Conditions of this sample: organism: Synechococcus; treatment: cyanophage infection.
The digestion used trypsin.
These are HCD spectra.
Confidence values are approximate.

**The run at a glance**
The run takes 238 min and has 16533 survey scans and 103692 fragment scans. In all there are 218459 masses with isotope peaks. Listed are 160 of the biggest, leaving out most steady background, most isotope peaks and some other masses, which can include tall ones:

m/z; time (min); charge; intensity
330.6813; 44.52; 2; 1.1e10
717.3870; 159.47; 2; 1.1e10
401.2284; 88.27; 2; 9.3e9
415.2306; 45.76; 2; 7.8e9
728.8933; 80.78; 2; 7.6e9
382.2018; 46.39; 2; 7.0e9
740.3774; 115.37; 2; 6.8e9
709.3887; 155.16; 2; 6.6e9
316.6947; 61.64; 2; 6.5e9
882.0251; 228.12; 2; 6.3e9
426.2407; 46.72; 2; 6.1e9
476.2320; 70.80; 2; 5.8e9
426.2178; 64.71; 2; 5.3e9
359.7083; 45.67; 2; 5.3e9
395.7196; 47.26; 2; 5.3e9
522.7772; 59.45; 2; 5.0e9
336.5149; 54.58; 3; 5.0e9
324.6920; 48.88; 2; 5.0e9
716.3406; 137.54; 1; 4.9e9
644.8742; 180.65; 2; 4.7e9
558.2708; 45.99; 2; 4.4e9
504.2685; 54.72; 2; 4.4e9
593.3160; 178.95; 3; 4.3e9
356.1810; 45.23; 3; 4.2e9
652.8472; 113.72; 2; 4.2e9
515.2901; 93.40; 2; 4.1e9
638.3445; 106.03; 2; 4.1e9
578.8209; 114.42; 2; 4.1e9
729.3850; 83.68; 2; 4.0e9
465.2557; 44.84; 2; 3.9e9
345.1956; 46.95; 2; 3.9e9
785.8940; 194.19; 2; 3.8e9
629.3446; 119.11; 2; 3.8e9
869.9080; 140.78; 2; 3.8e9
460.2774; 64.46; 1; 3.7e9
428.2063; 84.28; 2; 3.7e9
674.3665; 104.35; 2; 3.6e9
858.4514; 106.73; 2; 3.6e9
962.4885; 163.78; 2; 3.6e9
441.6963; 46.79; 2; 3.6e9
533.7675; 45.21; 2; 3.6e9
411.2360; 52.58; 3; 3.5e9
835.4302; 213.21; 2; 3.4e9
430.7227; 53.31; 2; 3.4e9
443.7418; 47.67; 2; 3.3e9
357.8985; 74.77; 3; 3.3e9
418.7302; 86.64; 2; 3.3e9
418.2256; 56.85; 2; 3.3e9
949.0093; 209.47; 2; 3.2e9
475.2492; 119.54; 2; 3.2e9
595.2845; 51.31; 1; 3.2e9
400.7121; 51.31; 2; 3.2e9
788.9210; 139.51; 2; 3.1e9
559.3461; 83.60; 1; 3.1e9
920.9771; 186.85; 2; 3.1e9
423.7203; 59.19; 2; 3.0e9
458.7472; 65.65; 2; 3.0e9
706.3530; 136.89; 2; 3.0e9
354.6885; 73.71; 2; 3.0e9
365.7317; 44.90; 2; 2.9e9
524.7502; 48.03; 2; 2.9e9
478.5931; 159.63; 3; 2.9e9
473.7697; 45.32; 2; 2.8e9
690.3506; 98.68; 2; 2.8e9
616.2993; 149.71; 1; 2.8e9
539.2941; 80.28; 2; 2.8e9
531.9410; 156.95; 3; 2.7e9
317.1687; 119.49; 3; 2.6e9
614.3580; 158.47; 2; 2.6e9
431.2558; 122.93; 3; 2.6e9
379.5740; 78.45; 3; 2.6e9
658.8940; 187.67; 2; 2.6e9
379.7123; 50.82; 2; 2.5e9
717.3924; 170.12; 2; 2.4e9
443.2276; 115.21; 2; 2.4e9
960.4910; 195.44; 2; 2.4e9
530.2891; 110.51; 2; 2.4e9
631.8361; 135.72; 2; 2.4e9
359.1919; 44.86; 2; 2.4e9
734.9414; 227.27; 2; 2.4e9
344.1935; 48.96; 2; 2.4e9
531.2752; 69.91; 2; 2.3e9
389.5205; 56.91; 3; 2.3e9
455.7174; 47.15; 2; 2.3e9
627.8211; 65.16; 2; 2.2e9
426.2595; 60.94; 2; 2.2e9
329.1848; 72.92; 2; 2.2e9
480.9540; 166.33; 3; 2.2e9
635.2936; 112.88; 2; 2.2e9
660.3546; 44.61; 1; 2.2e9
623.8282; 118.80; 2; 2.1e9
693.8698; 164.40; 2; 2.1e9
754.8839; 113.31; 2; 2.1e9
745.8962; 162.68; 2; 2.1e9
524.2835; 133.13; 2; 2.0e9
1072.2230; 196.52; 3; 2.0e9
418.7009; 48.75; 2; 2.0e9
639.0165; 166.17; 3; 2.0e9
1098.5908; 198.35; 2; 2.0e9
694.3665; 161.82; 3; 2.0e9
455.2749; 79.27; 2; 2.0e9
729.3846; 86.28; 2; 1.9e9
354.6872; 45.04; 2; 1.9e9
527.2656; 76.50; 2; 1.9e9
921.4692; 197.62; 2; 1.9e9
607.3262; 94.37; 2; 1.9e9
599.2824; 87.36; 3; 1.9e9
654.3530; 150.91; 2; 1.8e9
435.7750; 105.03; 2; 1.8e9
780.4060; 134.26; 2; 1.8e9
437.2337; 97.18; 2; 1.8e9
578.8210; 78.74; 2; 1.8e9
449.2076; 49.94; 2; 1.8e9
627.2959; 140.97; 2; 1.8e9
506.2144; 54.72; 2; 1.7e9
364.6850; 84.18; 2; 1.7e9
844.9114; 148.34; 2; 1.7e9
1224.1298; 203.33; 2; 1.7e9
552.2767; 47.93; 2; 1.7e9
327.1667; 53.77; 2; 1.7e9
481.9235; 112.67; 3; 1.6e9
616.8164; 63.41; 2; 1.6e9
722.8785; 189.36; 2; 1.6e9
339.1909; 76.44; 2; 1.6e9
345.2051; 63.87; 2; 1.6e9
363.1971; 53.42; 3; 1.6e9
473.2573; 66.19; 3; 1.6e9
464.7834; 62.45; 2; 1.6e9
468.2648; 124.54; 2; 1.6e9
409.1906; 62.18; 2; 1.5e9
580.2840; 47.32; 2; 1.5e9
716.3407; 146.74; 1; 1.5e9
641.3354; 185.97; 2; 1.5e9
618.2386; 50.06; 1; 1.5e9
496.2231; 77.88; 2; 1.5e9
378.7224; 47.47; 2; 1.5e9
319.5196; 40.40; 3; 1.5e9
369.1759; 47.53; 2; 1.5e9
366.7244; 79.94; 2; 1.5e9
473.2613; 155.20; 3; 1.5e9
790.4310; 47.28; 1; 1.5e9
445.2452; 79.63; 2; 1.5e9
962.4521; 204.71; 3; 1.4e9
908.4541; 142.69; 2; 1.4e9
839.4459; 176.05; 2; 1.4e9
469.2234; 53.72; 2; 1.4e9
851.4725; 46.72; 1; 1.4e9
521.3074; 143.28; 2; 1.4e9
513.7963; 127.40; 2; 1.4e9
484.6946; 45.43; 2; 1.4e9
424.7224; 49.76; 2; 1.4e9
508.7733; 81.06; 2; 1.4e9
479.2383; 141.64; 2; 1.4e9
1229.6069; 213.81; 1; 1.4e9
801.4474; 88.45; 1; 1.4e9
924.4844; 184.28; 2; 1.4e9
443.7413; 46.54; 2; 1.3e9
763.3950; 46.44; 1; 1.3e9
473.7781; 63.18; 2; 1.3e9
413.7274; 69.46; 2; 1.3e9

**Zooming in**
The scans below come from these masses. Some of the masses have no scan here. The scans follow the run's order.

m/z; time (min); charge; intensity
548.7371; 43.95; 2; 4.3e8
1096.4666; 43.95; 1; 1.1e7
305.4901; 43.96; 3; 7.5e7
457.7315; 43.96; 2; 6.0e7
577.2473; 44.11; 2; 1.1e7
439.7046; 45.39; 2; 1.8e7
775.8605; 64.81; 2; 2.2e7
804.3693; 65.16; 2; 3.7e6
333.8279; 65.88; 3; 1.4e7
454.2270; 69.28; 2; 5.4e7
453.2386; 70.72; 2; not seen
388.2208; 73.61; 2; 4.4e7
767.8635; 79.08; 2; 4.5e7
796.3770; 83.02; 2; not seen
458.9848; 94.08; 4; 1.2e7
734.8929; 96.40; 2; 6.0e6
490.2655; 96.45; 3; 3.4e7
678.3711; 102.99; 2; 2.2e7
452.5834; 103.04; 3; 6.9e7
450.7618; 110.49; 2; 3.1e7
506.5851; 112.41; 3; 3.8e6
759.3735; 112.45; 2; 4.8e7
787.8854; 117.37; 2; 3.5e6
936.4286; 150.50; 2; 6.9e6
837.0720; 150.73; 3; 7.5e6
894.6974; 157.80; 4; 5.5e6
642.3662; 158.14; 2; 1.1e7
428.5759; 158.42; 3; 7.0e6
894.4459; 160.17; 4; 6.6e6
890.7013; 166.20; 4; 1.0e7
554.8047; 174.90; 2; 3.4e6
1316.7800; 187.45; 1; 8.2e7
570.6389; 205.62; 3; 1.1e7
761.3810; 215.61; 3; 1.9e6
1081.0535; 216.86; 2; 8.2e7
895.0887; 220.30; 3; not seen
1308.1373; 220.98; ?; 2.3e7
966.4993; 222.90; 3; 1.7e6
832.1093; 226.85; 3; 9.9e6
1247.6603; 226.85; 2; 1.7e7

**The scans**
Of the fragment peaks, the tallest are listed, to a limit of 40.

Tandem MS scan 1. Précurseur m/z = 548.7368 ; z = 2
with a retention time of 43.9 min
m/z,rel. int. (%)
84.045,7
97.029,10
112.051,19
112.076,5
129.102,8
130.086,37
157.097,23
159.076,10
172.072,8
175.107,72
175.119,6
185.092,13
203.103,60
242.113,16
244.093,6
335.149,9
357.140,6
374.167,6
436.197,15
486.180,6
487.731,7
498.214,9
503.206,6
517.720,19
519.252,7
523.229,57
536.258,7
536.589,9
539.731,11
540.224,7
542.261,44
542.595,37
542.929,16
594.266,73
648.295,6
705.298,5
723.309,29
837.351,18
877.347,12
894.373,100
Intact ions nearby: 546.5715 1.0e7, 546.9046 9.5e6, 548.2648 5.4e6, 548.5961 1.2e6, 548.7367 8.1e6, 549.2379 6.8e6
Match: TTGNEASTC(+57.02)R
Reliability: 99%
Annotated peaks: y8+ = 894.373, y5+ = 594.266, a2+ = 175.107, b2+ = 203.103, y4+ = 523.229, y6+ = 723.309, y7+ = 837.351, b3-H2O+ = 242.113, y3+ = 436.197, b2-H2O+ = 185.092, y8-NH3+ = 877.347, parent-H2O++ = 539.731, internal TG = 159.076, y9++ = 498.214, y2+ = 335.149, internal GN = 172.072, parent-NH3++ = 540.224, imm. E-H2O = 84.045, internal NE = 244.093, b4+ = 374.167, b5+ = 503.206, y1+ = 175.119, b4-NH3+ = 357.140, b5-NH3+ = 486.180, y6-H2O+ = 705.298

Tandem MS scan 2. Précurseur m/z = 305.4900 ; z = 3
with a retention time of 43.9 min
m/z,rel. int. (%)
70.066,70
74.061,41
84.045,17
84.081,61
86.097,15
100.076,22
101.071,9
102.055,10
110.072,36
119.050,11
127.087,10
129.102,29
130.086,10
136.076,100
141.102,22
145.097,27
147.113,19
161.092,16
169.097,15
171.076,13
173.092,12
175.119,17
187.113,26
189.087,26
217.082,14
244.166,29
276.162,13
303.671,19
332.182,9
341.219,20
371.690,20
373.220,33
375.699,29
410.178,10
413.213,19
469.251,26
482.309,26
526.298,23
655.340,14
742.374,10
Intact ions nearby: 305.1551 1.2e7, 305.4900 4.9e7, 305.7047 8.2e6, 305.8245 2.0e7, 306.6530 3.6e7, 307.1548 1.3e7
Match: ATSELHEK
Reliability: 99%
Annotated peaks: imm. K-NH3 = 84.081, y1++ = 74.061, imm. H = 110.072, y1-H2O+ = 129.102, a2+ = 145.097, y4+ = 526.298, y6++ = 371.690, y1+ = 147.113, y3+ = 413.213, imm. E-H2O = 84.045, imm. L/I = 86.097, y5+ = 655.340, b2+ = 173.092, y6+ = 742.374, imm. E = 102.055, y1-NH3+ = 130.086

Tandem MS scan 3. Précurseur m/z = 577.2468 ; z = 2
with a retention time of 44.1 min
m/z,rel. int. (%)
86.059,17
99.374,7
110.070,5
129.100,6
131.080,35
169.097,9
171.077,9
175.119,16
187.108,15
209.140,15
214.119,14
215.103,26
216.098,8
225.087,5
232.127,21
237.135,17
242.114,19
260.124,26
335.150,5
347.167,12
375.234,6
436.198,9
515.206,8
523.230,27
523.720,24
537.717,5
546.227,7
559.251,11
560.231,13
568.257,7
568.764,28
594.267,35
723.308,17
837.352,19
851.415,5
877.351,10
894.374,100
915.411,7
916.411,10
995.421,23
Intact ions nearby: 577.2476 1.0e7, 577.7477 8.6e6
Compared with scan 1, the neutral mass is about 57.02 Da heavier. The peaks in common include scan 1's y1+, y2+, y3+, y4+, y5+, y6+, y7+ and y8+. Moved by the same mass: scan 1's b2+ to 260.124, b5+ to 560.231.
Match: (+57.02)-TTGNEASTC(+57.02)R
Reliability: 85%
Could also be: other (confidence 15%)
Annotated peaks: y8+ = 894.374, a1+ = 131.080, y5+ = 594.267, y4+ = 523.230, b2+ = 260.124, y9+ = 995.421, a2+ = 232.127, b2-H2O+ = 242.114, y7+ = 837.352, y6+ = 723.308, y1+ = 175.119, b5+ = 560.231, y8-NH3+ = 877.351, y3+ = 436.198, y2+ = 335.150

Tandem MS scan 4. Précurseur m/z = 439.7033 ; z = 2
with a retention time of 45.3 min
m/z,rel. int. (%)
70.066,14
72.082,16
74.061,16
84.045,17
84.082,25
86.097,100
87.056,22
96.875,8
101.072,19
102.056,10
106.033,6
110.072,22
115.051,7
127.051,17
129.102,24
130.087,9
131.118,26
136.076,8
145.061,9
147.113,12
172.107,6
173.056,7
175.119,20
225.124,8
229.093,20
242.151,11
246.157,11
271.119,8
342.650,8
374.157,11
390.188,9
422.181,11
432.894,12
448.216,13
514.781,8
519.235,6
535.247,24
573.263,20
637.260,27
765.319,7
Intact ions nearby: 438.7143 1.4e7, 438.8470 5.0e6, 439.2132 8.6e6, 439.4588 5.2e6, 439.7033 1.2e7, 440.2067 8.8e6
Match: LQDM(+15.99)EAR
Reliability: 90%
Annotated peaks: imm. L/I = 86.097, y5+ = 637.260, y5-CH4SO+ = 573.263, y1+ = 175.119, imm. Q = 101.072, imm. E-H2O = 84.045, y6-H2O++ = 374.157, b2+ = 242.151, y2+ = 246.157, imm. E = 102.056, b2-NH3+ = 225.124, y6+ = 765.319

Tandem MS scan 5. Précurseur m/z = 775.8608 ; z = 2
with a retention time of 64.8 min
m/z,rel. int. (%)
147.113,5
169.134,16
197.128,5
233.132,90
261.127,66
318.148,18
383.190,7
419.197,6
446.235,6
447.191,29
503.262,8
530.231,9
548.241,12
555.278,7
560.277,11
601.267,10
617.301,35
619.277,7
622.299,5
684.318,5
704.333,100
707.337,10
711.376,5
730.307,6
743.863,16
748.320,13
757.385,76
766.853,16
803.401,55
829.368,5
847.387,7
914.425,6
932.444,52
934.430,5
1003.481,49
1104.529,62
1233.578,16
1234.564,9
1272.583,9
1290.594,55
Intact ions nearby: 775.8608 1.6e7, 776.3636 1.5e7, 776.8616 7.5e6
Match: M(+15.99)LGETAEVSGGGGGGGAK
Reliability: 99%
Annotated peaks: y10+ = 704.333, a2+ = 233.132, b2+ = 261.127, y14+ = 1104.529, y11+ = 803.401, y16+ = 1290.594, y12+ = 932.444, y13+ = 1003.481, y9+ = 617.301, b4+ = 447.191, b3+ = 318.148, parent-H2O++ = 766.853, y15+ = 1233.578, parent-CH4SO++ = 743.863, b7+ = 748.320, b5+ = 548.241, y8+ = 560.277, b6-H2O+ = 601.267, b5-H2O+ = 530.231, y16-H2O+ = 1272.583, y7+ = 503.262, b6+ = 619.277, b6-CH4SO+ = 555.278, b8+ = 847.387, b4-CH4SO+ = 383.190, a4+ = 419.197, b7-H2O+ = 730.307, y12-H2O+ = 914.425, y6+ = 446.235, b2-CH4SO+ = 197.128, y1+ = 147.113, b7-CH4SO+ = 684.318

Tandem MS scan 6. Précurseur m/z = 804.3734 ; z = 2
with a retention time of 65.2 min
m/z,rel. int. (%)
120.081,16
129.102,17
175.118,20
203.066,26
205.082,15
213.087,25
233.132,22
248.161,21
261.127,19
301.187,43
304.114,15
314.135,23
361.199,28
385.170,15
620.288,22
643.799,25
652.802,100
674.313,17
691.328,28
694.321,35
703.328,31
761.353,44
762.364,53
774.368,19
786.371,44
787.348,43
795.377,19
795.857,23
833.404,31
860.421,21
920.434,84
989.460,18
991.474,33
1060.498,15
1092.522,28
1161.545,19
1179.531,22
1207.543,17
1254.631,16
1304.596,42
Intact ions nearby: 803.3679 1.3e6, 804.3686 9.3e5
Match: unassigned

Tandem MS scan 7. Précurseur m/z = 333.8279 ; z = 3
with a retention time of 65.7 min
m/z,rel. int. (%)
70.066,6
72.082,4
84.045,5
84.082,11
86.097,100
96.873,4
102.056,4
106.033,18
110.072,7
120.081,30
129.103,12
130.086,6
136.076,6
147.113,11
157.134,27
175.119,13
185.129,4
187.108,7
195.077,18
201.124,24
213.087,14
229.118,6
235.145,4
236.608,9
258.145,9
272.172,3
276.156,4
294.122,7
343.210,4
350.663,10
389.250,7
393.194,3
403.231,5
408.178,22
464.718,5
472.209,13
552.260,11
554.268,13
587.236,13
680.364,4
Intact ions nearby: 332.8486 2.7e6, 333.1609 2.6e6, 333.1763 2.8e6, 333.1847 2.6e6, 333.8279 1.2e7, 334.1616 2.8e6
Match: ALDLDHC(+57.02)R
Reliability: 99%
Annotated peaks: imm. L/I = 86.097, a2+ = 157.134, internal LD-CO = 201.124, y6++ = 408.178, y1+ = 175.119, y3+ = 472.209, y4+ = 587.236, y5++ = 350.663, y3++ = 236.608, y4++ = 294.122, imm. H = 110.072, internal LD = 229.118, y7++ = 464.718, b2+ = 185.129

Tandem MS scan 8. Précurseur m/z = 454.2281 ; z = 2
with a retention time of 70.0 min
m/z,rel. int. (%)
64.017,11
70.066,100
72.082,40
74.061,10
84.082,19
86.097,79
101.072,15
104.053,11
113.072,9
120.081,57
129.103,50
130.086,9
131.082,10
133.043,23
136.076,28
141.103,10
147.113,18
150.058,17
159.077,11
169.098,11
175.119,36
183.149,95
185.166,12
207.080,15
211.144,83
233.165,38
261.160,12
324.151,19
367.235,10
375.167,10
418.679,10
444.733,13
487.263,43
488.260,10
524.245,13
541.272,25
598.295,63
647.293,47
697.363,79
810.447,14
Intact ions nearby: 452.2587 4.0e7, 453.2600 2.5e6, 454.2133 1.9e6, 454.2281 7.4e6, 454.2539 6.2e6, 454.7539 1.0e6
Match: FLC(+57.02)PQSR
Reliability: 85%
Could also be: other (confidence 15%)
Annotated peaks: imm. P = 70.066, imm. L/I = 86.097, imm. F = 120.081, y5+ = 647.293, y4+ = 487.263, a2+ = 233.165, y1+ = 175.119, imm. C(cam) = 133.043, y5++ = 324.151, imm. Q = 101.072, b2+ = 261.160

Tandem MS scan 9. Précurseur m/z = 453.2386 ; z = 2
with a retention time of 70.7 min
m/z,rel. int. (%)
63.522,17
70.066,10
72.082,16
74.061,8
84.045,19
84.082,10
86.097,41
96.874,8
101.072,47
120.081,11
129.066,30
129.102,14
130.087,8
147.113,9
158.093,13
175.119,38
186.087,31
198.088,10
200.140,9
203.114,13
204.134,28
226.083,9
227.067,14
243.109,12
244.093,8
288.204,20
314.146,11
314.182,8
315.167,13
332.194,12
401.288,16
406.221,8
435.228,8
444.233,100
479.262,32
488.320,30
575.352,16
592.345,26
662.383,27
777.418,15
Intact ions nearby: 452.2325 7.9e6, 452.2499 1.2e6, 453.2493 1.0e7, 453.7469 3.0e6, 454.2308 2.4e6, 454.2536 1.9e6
Match: QDSSSLLR
Reliability: 99%
Annotated peaks: parent-H2O++ = 444.233, a1+ = 101.072, imm. L/I = 86.097, y1+ = 175.119, y4+ = 488.320, y6+ = 662.383, y2+ = 288.204, imm. Q-NH3 = 84.045, y3+ = 401.288, y5+ = 575.352, y7+ = 777.418, b2-NH3+ = 227.067, y1-NH3+ = 158.093, b2-H2O+ = 226.083, b2+ = 244.093

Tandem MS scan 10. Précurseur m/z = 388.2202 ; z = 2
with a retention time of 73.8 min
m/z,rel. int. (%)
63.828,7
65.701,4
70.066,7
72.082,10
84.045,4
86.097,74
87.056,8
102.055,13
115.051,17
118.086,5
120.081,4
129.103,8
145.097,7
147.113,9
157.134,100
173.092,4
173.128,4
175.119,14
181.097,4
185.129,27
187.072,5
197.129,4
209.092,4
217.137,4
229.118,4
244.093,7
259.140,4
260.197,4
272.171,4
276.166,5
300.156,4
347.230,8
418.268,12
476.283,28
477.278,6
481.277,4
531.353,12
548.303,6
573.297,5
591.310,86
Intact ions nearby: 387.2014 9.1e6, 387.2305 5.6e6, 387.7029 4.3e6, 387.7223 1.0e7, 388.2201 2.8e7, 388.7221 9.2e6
Match: ALDSLTR
Reliability: 90%
Annotated peaks: a2+ = 157.134, y5+ = 591.310, imm. L/I = 86.097, y4+ = 476.283, b2+ = 185.129, y1+ = 175.119, y2+ = 276.166, y5-H2O+ = 573.297, b3+ = 300.156, y2-NH3+ = 259.140, internal LD = 229.118

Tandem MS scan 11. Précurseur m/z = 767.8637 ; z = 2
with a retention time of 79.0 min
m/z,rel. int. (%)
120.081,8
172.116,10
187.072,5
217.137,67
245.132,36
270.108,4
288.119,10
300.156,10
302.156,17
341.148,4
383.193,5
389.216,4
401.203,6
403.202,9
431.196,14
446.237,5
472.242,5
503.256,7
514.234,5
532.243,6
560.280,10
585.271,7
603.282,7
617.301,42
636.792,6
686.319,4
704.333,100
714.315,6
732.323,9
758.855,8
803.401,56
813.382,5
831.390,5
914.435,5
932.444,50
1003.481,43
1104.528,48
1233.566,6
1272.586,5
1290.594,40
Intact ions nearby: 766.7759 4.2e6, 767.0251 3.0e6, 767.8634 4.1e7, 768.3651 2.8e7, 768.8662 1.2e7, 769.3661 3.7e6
Relative to scan 5, this peptide measures about 15.99 Da lighter. Shared peaks include that scan's y9+, y10+, y11+, y12+, y13+, y14+, y15+ and y16+. Shifted by that mass: that scan's b2+ to 245.132, b3+ to 302.156, b4+ to 431.196, b5+ to 532.243, b6+ to 603.282.
Match: MLGETAEVSGGGGGGGAK
Reliability: 99%
Annotated peaks: y10+ = 704.333, a2+ = 217.137, y11+ = 803.401, y12+ = 932.444, y14+ = 1104.528, y13+ = 1003.481, y9+ = 617.301, y16+ = 1290.594, b2+ = 245.132, b3+ = 302.156, b4+ = 431.196, y8+ = 560.280, internal GET = 288.119, internal LGE = 300.156, a4+ = 403.202, b7+ = 732.323, parent-H2O++ = 758.855, b6-H2O+ = 585.271, b6+ = 603.282, y7+ = 503.256, internal LGET = 401.203, y15+ = 1233.566, y16-H2O++ = 636.792, b7-H2O+ = 714.315, b5+ = 532.243, internal GE = 187.072, b8+ = 831.390, b5-H2O+ = 514.234, y6+ = 446.237, y12-H2O+ = 914.435, b8-H2O+ = 813.382, y16-H2O+ = 1272.586, y5+ = 389.216, internal GET-H2O = 270.108, y10-H2O+ = 686.319

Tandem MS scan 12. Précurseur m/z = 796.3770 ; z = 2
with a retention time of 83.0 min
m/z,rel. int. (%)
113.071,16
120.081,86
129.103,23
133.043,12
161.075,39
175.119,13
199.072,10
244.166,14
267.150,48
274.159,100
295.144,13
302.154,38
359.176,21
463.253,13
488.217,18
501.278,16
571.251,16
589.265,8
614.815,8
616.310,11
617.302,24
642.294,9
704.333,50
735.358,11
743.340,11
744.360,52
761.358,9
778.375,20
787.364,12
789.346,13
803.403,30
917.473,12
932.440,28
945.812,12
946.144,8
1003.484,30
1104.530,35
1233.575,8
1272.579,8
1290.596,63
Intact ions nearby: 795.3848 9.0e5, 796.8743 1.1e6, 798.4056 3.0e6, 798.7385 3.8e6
Match: (+57.02)-MLGETAEVSGGGGGGGAK
Reliability: 25%
Could also be: M(+57.02)LGETAEVSGGGGGGGAK (confidence 10%); other (confidence 65%)
Annotated peaks for the first candidate: a2+ = 274.159, y16+ = 1290.596, y10+ = 704.333, a1+ = 161.075, b2+ = 302.154, y14+ = 1104.530, y13+ = 1003.484, y11+ = 803.403, y12+ = 932.440, y9+ = 617.302, y1-H2O+ = 129.103, b3+ = 359.176, b4+ = 488.217, b5-H2O+ = 571.251, b7+ = 789.346, parent-H2O++ = 787.364, b6-H2O+ = 642.294, y15+ = 1233.575, y16-H2O+ = 1272.579, b5+ = 589.265

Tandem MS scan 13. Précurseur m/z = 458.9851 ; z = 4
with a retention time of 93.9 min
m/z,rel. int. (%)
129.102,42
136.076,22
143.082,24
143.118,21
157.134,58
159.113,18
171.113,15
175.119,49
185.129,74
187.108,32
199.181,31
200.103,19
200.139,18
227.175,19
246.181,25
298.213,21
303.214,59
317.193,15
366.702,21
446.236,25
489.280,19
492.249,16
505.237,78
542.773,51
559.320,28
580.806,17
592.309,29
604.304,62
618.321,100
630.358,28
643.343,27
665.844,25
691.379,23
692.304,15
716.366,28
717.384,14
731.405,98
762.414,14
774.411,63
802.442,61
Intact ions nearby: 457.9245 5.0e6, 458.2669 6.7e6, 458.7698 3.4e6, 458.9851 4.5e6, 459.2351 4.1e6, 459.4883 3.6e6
Match: AGSSVTFVTGHEEIDKR
Reliability: 90%
Annotated peaks: y2+ = 303.214, y9++ = 542.773, y1+ = 175.119, y10++ = 592.309, y12++ = 716.366, y5-NH3+ = 643.343, y11++ = 665.844, y8++ = 492.249
Probable second peptide in the scan: KQASEVVALEAAR/3 at m/z 457.93, with y3+ = 317.193, y4+ = 446.236, y5+ = 559.320, y6+ = 630.358

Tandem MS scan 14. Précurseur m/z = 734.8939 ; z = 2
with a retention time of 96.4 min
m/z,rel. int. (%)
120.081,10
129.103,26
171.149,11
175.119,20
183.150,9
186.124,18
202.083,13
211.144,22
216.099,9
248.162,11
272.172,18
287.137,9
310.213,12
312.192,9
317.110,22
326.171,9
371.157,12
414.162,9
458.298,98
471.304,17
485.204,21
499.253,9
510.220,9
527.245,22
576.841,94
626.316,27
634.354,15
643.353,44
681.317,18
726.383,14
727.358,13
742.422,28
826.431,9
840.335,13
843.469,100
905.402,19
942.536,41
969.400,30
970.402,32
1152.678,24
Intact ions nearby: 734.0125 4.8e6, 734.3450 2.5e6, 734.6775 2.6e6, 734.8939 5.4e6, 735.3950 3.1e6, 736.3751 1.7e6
Match: SNDPLVTVGDAKPR
Reliability: 99%
Annotated peaks: y8+ = 843.469, y11++ = 576.841, y6+ = 643.353, y9+ = 942.536, y7+ = 742.422, b6+ = 626.316, y11+ = 1152.678, b5+ = 527.245, b3+ = 317.110, internal PL = 211.144, y1+ = 175.119, y2+ = 272.172, y4+ = 471.304, y12++ = 634.354, parent-NH3++ = 726.383, b7+ = 727.358, b2+ = 202.083, internal PLV = 310.213, b8+ = 826.431, internal PL-CO = 183.150, b5-NH3+ = 510.220, b4+ = 414.162, a5+ = 499.253, internal DPL = 326.171

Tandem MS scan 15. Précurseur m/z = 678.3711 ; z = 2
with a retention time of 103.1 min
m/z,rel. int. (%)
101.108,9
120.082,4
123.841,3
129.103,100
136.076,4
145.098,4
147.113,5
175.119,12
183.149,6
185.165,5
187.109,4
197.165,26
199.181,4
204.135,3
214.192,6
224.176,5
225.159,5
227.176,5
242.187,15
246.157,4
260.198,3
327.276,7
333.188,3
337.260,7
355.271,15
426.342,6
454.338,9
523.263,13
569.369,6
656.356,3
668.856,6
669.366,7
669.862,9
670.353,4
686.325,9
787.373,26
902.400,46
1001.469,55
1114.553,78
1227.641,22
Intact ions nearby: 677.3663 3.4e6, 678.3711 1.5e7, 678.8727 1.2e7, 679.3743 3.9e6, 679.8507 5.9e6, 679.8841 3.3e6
Match: KIIVDTYGGYAR
Reliability: 99%
Annotated peaks: y10+ = 1114.553, y9+ = 1001.469, y8+ = 902.400, y7+ = 787.373, y11+ = 1227.641, b3+ = 355.271, b2+ = 242.187, y5+ = 523.263, y1+ = 175.119, parent-NH3++ = 669.862, a1+ = 101.108, y6+ = 686.325, b4+ = 454.338, parent-H2O++ = 669.366, a3+ = 327.276, b3-H2O+ = 337.260, b5+ = 569.369, a2+ = 214.192, a4+ = 426.342, b2-H2O+ = 224.176, b2-NH3+ = 225.159, internal II = 227.176, y2+ = 246.157, internal II-CO = 199.181, imm. Y = 136.076

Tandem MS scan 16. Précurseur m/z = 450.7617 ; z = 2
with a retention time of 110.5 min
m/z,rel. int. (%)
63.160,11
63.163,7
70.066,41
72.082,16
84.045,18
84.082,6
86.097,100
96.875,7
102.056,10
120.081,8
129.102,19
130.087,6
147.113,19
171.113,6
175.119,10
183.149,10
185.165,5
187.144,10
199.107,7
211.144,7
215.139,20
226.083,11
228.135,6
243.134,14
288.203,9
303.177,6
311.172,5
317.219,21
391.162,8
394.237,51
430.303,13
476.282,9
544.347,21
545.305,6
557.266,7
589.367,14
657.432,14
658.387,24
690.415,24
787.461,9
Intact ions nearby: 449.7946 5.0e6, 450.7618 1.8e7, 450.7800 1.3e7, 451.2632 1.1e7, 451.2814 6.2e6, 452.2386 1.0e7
Match: ENLNLGLK
Reliability: 99%
Annotated peaks: imm. L/I = 86.097, y3+ = 317.219, y5+ = 544.347, y1+ = 147.113, y1-H2O+ = 129.102, imm. E-H2O = 84.045, y6+ = 657.432, y4+ = 430.303, b2-H2O+ = 226.083, a1+ = 102.056, imm. K-NH3 = 84.082, y1-NH3+ = 130.087

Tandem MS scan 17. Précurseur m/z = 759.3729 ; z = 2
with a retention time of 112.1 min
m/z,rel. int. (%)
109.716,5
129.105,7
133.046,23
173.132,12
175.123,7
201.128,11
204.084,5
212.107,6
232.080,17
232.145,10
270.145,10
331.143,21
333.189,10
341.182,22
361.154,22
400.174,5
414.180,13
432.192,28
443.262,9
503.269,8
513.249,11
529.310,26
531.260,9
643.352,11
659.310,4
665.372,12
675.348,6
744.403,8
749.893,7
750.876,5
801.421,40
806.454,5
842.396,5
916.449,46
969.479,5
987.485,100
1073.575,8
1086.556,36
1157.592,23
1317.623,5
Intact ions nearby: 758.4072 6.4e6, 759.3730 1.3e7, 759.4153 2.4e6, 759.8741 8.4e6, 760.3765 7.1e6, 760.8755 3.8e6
Match: SLC(+57.02)AVADGTNPVTGR
Reliability: 99%
Annotated peaks: y10+ = 987.485, y9+ = 916.449, y8+ = 801.421, y11+ = 1086.556, b4+ = 432.192, y5+ = 529.310, y12+ = 1157.592, b3+ = 361.154, internal C(+57.02)AV = 331.143, b4-H2O+ = 414.180, b5-H2O+ = 513.249, y6+ = 643.352, y3+ = 333.189, b5+ = 531.260, y7+ = 744.403, a5+ = 503.269, y13+ = 1317.623, y10-H2O+ = 969.479, y13++ = 659.310

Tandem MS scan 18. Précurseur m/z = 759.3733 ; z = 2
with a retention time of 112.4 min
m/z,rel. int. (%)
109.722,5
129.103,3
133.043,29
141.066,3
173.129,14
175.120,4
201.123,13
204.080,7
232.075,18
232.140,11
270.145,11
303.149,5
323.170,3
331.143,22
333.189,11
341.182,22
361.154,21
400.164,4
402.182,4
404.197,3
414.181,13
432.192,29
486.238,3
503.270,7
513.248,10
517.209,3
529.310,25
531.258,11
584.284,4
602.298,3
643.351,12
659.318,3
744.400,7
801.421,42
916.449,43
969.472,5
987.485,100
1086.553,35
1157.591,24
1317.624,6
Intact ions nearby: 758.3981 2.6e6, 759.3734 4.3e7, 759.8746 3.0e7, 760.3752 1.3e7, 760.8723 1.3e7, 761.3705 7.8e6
Same precursor as scan 17 and at about the same time. Recurring here: that scan's y7+, y8+, y9+, y10+, y11+, y12+, y13+ and y13++.
Match: SLC(+57.02)AVADGTNPVTGR
Reliability: 99%
Annotated peaks: y10+ = 987.485, y9+ = 916.449, y8+ = 801.421, y11+ = 1086.553, imm. C(cam) = 133.043, b4+ = 432.192, y5+ = 529.310, y12+ = 1157.591, internal C(+57.02)AV = 331.143, b3+ = 361.154, internal C(+57.02)A = 232.075, a2+ = 173.129, b4-H2O+ = 414.181, b2+ = 201.123, y6+ = 643.351, y2+ = 232.140, y3+ = 333.189, b5+ = 531.258, b5-H2O+ = 513.248, y7+ = 744.400, internal C(+57.02)A-CO = 204.080, y13+ = 1317.624, y10-H2O+ = 969.472, b6-H2O+ = 584.284, y1+ = 175.120, internal C(+57.02)AVA = 402.182, y13++ = 659.318, b6+ = 602.298, a4+ = 404.197

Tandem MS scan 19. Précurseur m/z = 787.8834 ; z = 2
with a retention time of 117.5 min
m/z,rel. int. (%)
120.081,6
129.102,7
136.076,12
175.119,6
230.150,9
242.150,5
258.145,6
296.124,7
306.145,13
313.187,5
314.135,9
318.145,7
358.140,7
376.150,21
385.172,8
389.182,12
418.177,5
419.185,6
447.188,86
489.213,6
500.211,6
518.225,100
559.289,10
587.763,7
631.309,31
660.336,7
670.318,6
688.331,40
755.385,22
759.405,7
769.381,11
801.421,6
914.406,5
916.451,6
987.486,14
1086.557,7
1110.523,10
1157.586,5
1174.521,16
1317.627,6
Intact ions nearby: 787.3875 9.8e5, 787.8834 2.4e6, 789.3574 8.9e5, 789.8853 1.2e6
Match: (+57.02)-SLC(+57.02)AVADGTNPVTGR
Reliability: 30%
Could also be: other (confidence 70%)
Annotated peaks: y10+ = 987.486, a2+ = 230.150, y11+ = 1086.557, y1+ = 175.119, b2+ = 258.145, b4+ = 489.213, y13+ = 1317.627, y8+ = 801.421, y9+ = 916.451, b3+ = 418.177, b9-H2O+ = 914.406, y12+ = 1157.586

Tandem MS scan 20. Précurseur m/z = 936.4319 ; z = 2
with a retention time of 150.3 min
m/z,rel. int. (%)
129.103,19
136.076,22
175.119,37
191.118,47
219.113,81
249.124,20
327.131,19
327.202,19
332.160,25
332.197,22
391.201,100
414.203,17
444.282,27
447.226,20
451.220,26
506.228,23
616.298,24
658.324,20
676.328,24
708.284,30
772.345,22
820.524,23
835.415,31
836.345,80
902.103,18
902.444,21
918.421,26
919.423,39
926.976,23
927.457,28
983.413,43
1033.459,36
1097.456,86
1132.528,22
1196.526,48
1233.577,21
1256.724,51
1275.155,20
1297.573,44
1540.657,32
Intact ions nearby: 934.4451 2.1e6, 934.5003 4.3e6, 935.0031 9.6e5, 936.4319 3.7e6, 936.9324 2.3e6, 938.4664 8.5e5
Match: AFIDQTVNFGASDDPM(+15.99)K
Reliability: 99%
Annotated peaks: y3+ = 391.201, y10+ = 1097.456, b2+ = 219.113, y8+ = 836.345, y11+ = 1196.526, a2+ = 191.118, y12+ = 1297.573, y9+ = 983.413, y10-CH4SO+ = 1033.459, y14+ = 1540.657, y6+ = 708.284, b6+ = 676.328, y4+ = 506.228, y11-CH4SO+ = 1132.528, y8-CH4SO+ = 772.345, b3+ = 332.197, y12-CH4SO+ = 1233.577, b6-H2O+ = 658.324, b4+ = 447.226, y3-CH4SO+ = 327.202, y1-H2O+ = 129.103

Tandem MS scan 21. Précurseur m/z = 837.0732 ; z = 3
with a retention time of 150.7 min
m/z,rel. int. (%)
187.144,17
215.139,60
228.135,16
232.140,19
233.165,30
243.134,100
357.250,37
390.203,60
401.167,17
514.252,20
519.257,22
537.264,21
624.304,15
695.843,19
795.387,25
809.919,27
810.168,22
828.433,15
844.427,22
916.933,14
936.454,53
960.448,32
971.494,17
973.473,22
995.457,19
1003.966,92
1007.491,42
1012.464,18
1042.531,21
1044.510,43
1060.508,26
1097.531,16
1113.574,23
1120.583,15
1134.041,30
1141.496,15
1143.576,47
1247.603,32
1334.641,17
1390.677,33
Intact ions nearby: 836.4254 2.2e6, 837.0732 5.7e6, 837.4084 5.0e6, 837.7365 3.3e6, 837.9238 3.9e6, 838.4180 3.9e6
Match: LEFLSSDQAQGGYAAANHEYPLK
Reliability: 99%
Annotated peaks: b2+ = 243.134, y19++ = 1003.966, a2+ = 215.139, b3+ = 390.203, y3+ = 357.250, y13+ = 1390.677, y18++ = 960.448, y21++ = 1134.041, y20++ = 1060.508, y15++ = 795.387, y10+ = 1113.574, y9+ = 1042.531, b19++ = 995.457, y13++ = 695.843, y8+ = 971.494, y17++ = 916.933

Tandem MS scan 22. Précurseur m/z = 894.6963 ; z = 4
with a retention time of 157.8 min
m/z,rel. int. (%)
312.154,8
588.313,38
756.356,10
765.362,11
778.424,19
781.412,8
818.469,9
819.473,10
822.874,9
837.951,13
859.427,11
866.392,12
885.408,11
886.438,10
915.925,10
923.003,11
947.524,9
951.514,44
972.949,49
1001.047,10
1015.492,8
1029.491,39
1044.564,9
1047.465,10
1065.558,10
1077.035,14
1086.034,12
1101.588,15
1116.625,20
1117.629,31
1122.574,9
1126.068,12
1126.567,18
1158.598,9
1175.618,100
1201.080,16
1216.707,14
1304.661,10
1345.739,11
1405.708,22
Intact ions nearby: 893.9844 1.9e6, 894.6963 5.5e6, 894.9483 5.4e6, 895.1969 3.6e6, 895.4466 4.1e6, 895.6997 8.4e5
Match: RAAEYM(+15.99)THAPNASIN(+0.98)SVGGIITEPNSVNYVNLR
Reliability: 70%
Could also be: RAAEYM(+15.99)THAPN(+0.98)ASINSVGGIITEPNSVNYVNLR (confidence 10%); other (confidence 20%)
Annotated peaks for the first candidate: y10+ = 1175.618, b19++ = 972.949, b20++ = 1029.491, y10++ = 588.313, y12+ = 1405.708, y6+ = 778.424, b23++ = 1201.080, b21-H2O++ = 1077.035, b21++ = 1086.034, b16++ = 866.392, y17++ = 923.003, b14++ = 765.362, b9+ = 1047.465, b14-H2O++ = 756.356, y11+ = 1304.661, b17++ = 915.925, y10-NH3+ = 1158.598, b15++ = 822.874

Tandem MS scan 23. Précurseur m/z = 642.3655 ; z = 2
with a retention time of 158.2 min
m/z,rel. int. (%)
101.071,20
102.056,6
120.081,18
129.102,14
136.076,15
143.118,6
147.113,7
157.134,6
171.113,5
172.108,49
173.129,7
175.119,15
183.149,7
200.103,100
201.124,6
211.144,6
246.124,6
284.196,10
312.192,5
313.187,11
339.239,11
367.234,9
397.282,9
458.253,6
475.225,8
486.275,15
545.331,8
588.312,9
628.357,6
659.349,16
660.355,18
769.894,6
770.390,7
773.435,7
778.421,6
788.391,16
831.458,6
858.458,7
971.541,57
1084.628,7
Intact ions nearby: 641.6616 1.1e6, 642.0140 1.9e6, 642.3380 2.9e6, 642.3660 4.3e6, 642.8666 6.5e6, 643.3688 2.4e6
Match: KDADLIGIPWR
Reliability: 60%
Could also be: other (confidence 40%)
Annotated peaks: y1+ = 175.119, y5+ = 628.357, y3+ = 458.253

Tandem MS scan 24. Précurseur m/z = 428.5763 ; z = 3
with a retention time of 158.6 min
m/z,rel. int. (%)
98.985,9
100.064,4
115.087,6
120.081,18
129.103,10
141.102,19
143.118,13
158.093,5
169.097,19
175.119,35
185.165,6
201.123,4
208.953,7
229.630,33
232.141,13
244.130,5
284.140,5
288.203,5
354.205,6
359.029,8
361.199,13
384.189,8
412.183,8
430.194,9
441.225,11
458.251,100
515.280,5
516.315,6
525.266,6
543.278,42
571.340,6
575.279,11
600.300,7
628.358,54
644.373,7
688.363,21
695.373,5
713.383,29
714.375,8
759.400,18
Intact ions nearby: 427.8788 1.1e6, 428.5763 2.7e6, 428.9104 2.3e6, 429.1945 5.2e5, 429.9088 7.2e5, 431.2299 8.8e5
Match: KDADLIGIPWR
Reliability: 99%
Annotated peaks: y3+ = 458.251, y5+ = 628.358, b5+ = 543.278, y1+ = 175.119, y3++ = 229.630, b7+ = 713.383, y2+ = 361.199, y3-NH3+ = 441.225, b4+ = 430.194, b4-H2O+ = 412.183, y4+ = 571.340, b5-H2O+ = 525.266, b7-H2O+ = 695.373, b2+ = 244.130, a5+ = 515.280, internal PW = 284.140, y1-NH3+ = 158.093

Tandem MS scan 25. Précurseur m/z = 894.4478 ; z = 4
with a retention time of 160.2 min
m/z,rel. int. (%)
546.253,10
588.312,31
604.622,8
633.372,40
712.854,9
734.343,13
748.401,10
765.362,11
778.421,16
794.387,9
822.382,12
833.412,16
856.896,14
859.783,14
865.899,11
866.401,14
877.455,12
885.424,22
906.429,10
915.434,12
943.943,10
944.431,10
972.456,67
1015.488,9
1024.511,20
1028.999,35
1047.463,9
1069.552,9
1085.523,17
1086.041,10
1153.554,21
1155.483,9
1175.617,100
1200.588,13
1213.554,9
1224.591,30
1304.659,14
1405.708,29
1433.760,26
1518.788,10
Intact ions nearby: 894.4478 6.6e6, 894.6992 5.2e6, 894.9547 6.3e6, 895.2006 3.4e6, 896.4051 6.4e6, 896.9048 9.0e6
Match: RAAEYM(+15.99)THAPNASINSVGGIITEPNSVNYVNLR
Reliability: 90%
Annotated peaks: y10+ = 1175.617, b19++ = 972.456, b20++ = 1028.999, y10++ = 588.312, y12+ = 1405.708, y6+ = 778.421, y11+ = 1304.659, b16-H2O++ = 856.896, b16++ isotope = 866.401, b23++ = 1200.588, b17++ = 915.434, b15++ = 822.382, b16++ = 865.899, b14++ = 765.362, b17-H2O++ = 906.429, y13+ = 1518.788, b18++ = 943.943, b9+ = 1047.463

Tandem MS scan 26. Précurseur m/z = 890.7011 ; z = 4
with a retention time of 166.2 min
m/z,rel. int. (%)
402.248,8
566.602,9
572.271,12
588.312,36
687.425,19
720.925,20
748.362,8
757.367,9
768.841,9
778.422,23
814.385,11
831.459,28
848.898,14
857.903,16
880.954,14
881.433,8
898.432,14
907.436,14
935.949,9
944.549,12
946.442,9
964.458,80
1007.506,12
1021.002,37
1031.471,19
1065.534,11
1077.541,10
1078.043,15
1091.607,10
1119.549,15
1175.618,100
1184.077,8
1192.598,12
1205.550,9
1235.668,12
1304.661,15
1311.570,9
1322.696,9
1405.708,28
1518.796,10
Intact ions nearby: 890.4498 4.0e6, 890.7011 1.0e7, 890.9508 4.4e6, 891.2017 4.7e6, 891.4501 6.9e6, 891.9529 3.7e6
Match: RAAEYMTHAPNASINSVGGIITEPNSVNYVNLR via the M+1 peak
Reliability: 90%
Annotated peaks: y10+ = 1175.618, b19++ = 964.458, b20++ = 1021.002, y10++ = 588.312, y12+ = 1405.708, y6+ = 778.422, b9+ = 1031.471, b16++ = 857.903, y11+ = 1304.661, b21++ isotope = 1078.043, b22-NH3++ = 1119.549, b16-H2O++ = 848.898, b17++ = 907.436, b17-H2O++ = 898.432, b16+++ = 572.271, b23++ = 1192.598, b15++ = 814.385, b21++ = 1077.541, y13+ = 1518.796, b18++ = 935.949, b14++ = 757.367, b14-H2O++ = 748.362, y3+ = 402.248, b23-NH3++ = 1184.077

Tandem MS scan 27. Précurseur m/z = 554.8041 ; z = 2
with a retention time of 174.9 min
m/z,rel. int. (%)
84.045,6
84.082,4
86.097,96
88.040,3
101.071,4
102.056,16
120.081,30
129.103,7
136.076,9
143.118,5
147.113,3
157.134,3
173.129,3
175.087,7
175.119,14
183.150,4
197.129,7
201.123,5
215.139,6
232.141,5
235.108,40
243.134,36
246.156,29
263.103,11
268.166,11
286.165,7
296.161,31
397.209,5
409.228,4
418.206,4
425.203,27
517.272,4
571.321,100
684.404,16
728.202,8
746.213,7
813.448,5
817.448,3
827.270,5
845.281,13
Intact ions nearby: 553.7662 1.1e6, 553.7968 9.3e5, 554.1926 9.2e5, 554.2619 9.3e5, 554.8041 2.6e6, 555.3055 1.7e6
Match: (-17.03)-QALEIPLDAR
Reliability: 99%
Annotated peaks: y5+ = 571.321, imm. L/I = 86.097, internal LE = 243.134, b3+ = 296.161, y2+ = 246.156, b4+ = 425.203, imm. E = 102.056, y6+ = 684.404, y1+ = 175.119, a3+ = 268.166, y5++ = 286.165, internal LE-CO = 215.139, a1+ = 84.045, a4+ = 397.209, y7+ = 813.448, imm. Q = 101.071, imm. D = 88.040

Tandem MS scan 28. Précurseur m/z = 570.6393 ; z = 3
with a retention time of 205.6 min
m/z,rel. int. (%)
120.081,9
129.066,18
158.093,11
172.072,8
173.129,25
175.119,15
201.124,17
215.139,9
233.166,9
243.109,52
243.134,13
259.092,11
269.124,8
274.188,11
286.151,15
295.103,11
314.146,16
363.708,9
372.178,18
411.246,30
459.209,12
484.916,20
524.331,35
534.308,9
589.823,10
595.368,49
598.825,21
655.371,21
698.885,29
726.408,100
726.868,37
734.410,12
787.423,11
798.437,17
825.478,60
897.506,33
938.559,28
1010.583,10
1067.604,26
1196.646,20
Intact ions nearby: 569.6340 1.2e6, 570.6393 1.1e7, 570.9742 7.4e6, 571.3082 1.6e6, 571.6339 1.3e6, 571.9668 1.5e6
Match: AGNASLEELVMALHVR
Reliability: 99%
Annotated peaks: y6+ = 726.408, y7+ = 825.478, b3+ = 243.109, y5+ = 595.368, y4+ = 524.331, y3+ = 411.246, y12++ = 698.885, y8+ = 938.559, y9+ = 1067.604, internal SL-CO = 173.129, y11++ = 655.371, y10++ = 598.825, y10+ = 1196.646, internal LEE = 372.178, b2+ = 129.066, internal SL = 201.124, b4+ = 314.146, a4+ = 286.151, y1+ = 175.119, internal LE = 243.134, y13++ = 734.410, internal SLEE = 459.209, y2+ = 274.188, y1-NH3+ = 158.093, internal EE = 259.092, y10-H2O++ = 589.823, y6++ = 363.708, y9++ = 534.308, internal LE-CO = 215.139, internal GN = 172.072

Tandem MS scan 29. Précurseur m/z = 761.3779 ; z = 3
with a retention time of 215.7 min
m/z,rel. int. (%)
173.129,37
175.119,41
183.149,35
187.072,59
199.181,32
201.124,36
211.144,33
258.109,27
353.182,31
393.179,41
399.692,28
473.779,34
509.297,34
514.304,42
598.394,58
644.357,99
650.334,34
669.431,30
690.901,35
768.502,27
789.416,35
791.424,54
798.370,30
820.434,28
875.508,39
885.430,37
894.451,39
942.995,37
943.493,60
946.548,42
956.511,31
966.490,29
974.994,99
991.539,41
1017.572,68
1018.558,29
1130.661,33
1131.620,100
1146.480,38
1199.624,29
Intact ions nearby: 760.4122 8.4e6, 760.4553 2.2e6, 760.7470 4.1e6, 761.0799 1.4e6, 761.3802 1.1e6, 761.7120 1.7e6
Match: GEFPFTM(+15.99)GTHGISIFPLGAMR
Reliability: 90%
Annotated peaks: y6+ = 644.357, y18++ = 974.994, y18-CH4SO++ isotope = 943.493, b2+ = 187.072, y7+ = 791.424, y9+ = 991.539, y1+ = 175.119, y18-CH4SO++ = 942.995, y18+++ = 650.334

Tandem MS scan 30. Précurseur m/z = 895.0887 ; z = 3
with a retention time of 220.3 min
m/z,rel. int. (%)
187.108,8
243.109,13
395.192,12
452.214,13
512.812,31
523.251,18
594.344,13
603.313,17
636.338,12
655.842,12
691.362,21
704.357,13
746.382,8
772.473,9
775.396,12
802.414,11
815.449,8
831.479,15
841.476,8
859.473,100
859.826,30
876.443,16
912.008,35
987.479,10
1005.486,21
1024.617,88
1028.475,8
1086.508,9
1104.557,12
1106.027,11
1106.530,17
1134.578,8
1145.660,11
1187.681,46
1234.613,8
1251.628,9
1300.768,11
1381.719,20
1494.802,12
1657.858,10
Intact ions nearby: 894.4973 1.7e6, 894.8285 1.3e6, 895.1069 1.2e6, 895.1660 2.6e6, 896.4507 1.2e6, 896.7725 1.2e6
Match: DVDAAGVDLDAWFADRDVQAYVDR via the M+1 peak
Reliability: 40%
Could also be: other (confidence 60%)
Annotated peaks: y19++ isotope = 1106.530, y9-NH3+ = 1104.557, y19++ = 1106.027, a2+ = 187.108

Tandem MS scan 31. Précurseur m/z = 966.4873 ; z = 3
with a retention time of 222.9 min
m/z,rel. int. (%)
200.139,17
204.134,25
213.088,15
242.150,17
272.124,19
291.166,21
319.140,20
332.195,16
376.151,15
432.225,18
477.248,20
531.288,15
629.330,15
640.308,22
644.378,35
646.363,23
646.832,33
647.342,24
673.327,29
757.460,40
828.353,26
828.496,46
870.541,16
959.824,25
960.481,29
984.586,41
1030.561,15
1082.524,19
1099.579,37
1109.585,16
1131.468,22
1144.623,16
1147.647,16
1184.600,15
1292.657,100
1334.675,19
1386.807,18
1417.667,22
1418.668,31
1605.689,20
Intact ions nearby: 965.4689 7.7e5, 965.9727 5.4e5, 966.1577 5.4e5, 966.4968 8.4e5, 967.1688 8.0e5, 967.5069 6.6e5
Match: DDALIERLN(+0.98)TEGDDSPADVLILADVAR
Reliability: 30%
Could also be: DDALIERLNTEGDDSPADVLILADVAR via the M+1 peak (confidence 15%); other (confidence 55%)
Annotated peaks for the first candidate: y7+ = 757.460, y6+ = 644.378, parent-H2O+++ = 960.481, y8+ = 870.541, y5+ = 531.288

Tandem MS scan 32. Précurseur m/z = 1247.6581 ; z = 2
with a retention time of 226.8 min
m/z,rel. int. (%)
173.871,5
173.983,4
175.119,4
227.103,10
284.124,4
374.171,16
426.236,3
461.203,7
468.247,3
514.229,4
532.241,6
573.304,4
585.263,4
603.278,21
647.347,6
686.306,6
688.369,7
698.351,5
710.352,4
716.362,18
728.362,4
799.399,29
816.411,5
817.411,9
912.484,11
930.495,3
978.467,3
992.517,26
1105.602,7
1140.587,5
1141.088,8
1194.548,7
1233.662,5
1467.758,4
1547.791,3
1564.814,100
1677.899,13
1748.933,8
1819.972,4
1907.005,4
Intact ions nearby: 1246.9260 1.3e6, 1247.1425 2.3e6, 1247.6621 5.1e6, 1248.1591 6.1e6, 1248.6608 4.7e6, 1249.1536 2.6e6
Match: TIPEFSAALPSFQLPTFSSGQLR
Reliability: 99%
Annotated peaks: y14+ = 1564.814, b8-H2O+ = 799.399, y9+ = 992.517, internal PEFSAA = 603.278, internal PEF = 374.171, y15+ = 1677.899, b9-H2O+ = 912.484, internal PE = 227.103, b8+ = 817.411, y16+ = 1748.933, y21++ isotope = 1141.088, y10+ = 1105.602, internal PEFS = 461.203, y6+ = 647.347, internal PEFSA = 532.241, y11+ = 1233.662, y21++ = 1140.587, internal PSFQL = 573.304, y1+ = 175.119, b7-H2O+ = 728.362, y18+ = 1907.005, y13+ = 1467.758, y17+ = 1819.972, y14-NH3+ = 1547.791, b9+ = 930.495

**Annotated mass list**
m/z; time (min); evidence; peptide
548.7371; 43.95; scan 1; TTGNEASTC(+57.02)R
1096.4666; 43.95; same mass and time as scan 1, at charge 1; TTGNEASTC(+57.02)R
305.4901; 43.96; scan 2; ATSELHEK
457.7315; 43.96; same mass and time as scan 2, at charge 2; ATSELHEK
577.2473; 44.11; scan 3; (+57.02)-TTGNEASTC(+57.02)R
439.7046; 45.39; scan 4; LQDM(+15.99)EAR
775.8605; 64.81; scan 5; M(+15.99)LGETAEVSGGGGGGGAK
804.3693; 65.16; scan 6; no label
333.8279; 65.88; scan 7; ALDLDHC(+57.02)R
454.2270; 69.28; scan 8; FLC(+57.02)PQSR
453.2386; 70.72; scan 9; QDSSSLLR
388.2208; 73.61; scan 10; ALDSLTR
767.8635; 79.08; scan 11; MLGETAEVSGGGGGGGAK
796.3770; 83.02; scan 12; (+57.02)-MLGETAEVSGGGGGGGAK (only a guess)
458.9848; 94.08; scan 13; AGSSVTFVTGHEEIDKR
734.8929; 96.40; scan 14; SNDPLVTVGDAKPR
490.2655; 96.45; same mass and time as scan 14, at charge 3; SNDPLVTVGDAKPR
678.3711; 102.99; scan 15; KIIVDTYGGYAR
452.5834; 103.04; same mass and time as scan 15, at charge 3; KIIVDTYGGYAR
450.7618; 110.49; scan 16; ENLNLGLK
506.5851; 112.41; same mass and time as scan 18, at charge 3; SLC(+57.02)AVADGTNPVTGR
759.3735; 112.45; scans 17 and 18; SLC(+57.02)AVADGTNPVTGR
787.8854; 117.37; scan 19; (+57.02)-SLC(+57.02)AVADGTNPVTGR (only a guess)
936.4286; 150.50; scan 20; AFIDQTVNFGASDDPM(+15.99)K
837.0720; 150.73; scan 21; LEFLSSDQAQGGYAAANHEYPLK
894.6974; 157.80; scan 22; RAAEYM(+15.99)THAPNASIN(+0.98)SVGGIITEPNSVNYVNLR (site uncertain)
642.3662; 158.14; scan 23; KDADLIGIPWR (uncertain)
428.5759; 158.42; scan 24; KDADLIGIPWR
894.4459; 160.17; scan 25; RAAEYM(+15.99)THAPNASINSVGGIITEPNSVNYVNLR
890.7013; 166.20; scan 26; RAAEYMTHAPNASINSVGGIITEPNSVNYVNLR via the M+1 peak
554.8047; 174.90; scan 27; (-17.03)-QALEIPLDAR
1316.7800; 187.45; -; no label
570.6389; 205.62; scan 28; AGNASLEELVMALHVR
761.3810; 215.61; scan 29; GEFPFTM(+15.99)GTHGISIFPLGAMR
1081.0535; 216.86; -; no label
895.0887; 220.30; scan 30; DVDAAGVDLDAWFADRDVQAYVDR via the M+1 peak (only a guess)
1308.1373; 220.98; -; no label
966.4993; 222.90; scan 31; DDALIERLN(+0.98)TEGDDSPADVLILADVAR (only a guess)
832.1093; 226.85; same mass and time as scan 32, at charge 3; TIPEFSAALPSFQLPTFSSGQLR
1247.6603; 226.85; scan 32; TIPEFSAALPSFQLPTFSSGQLR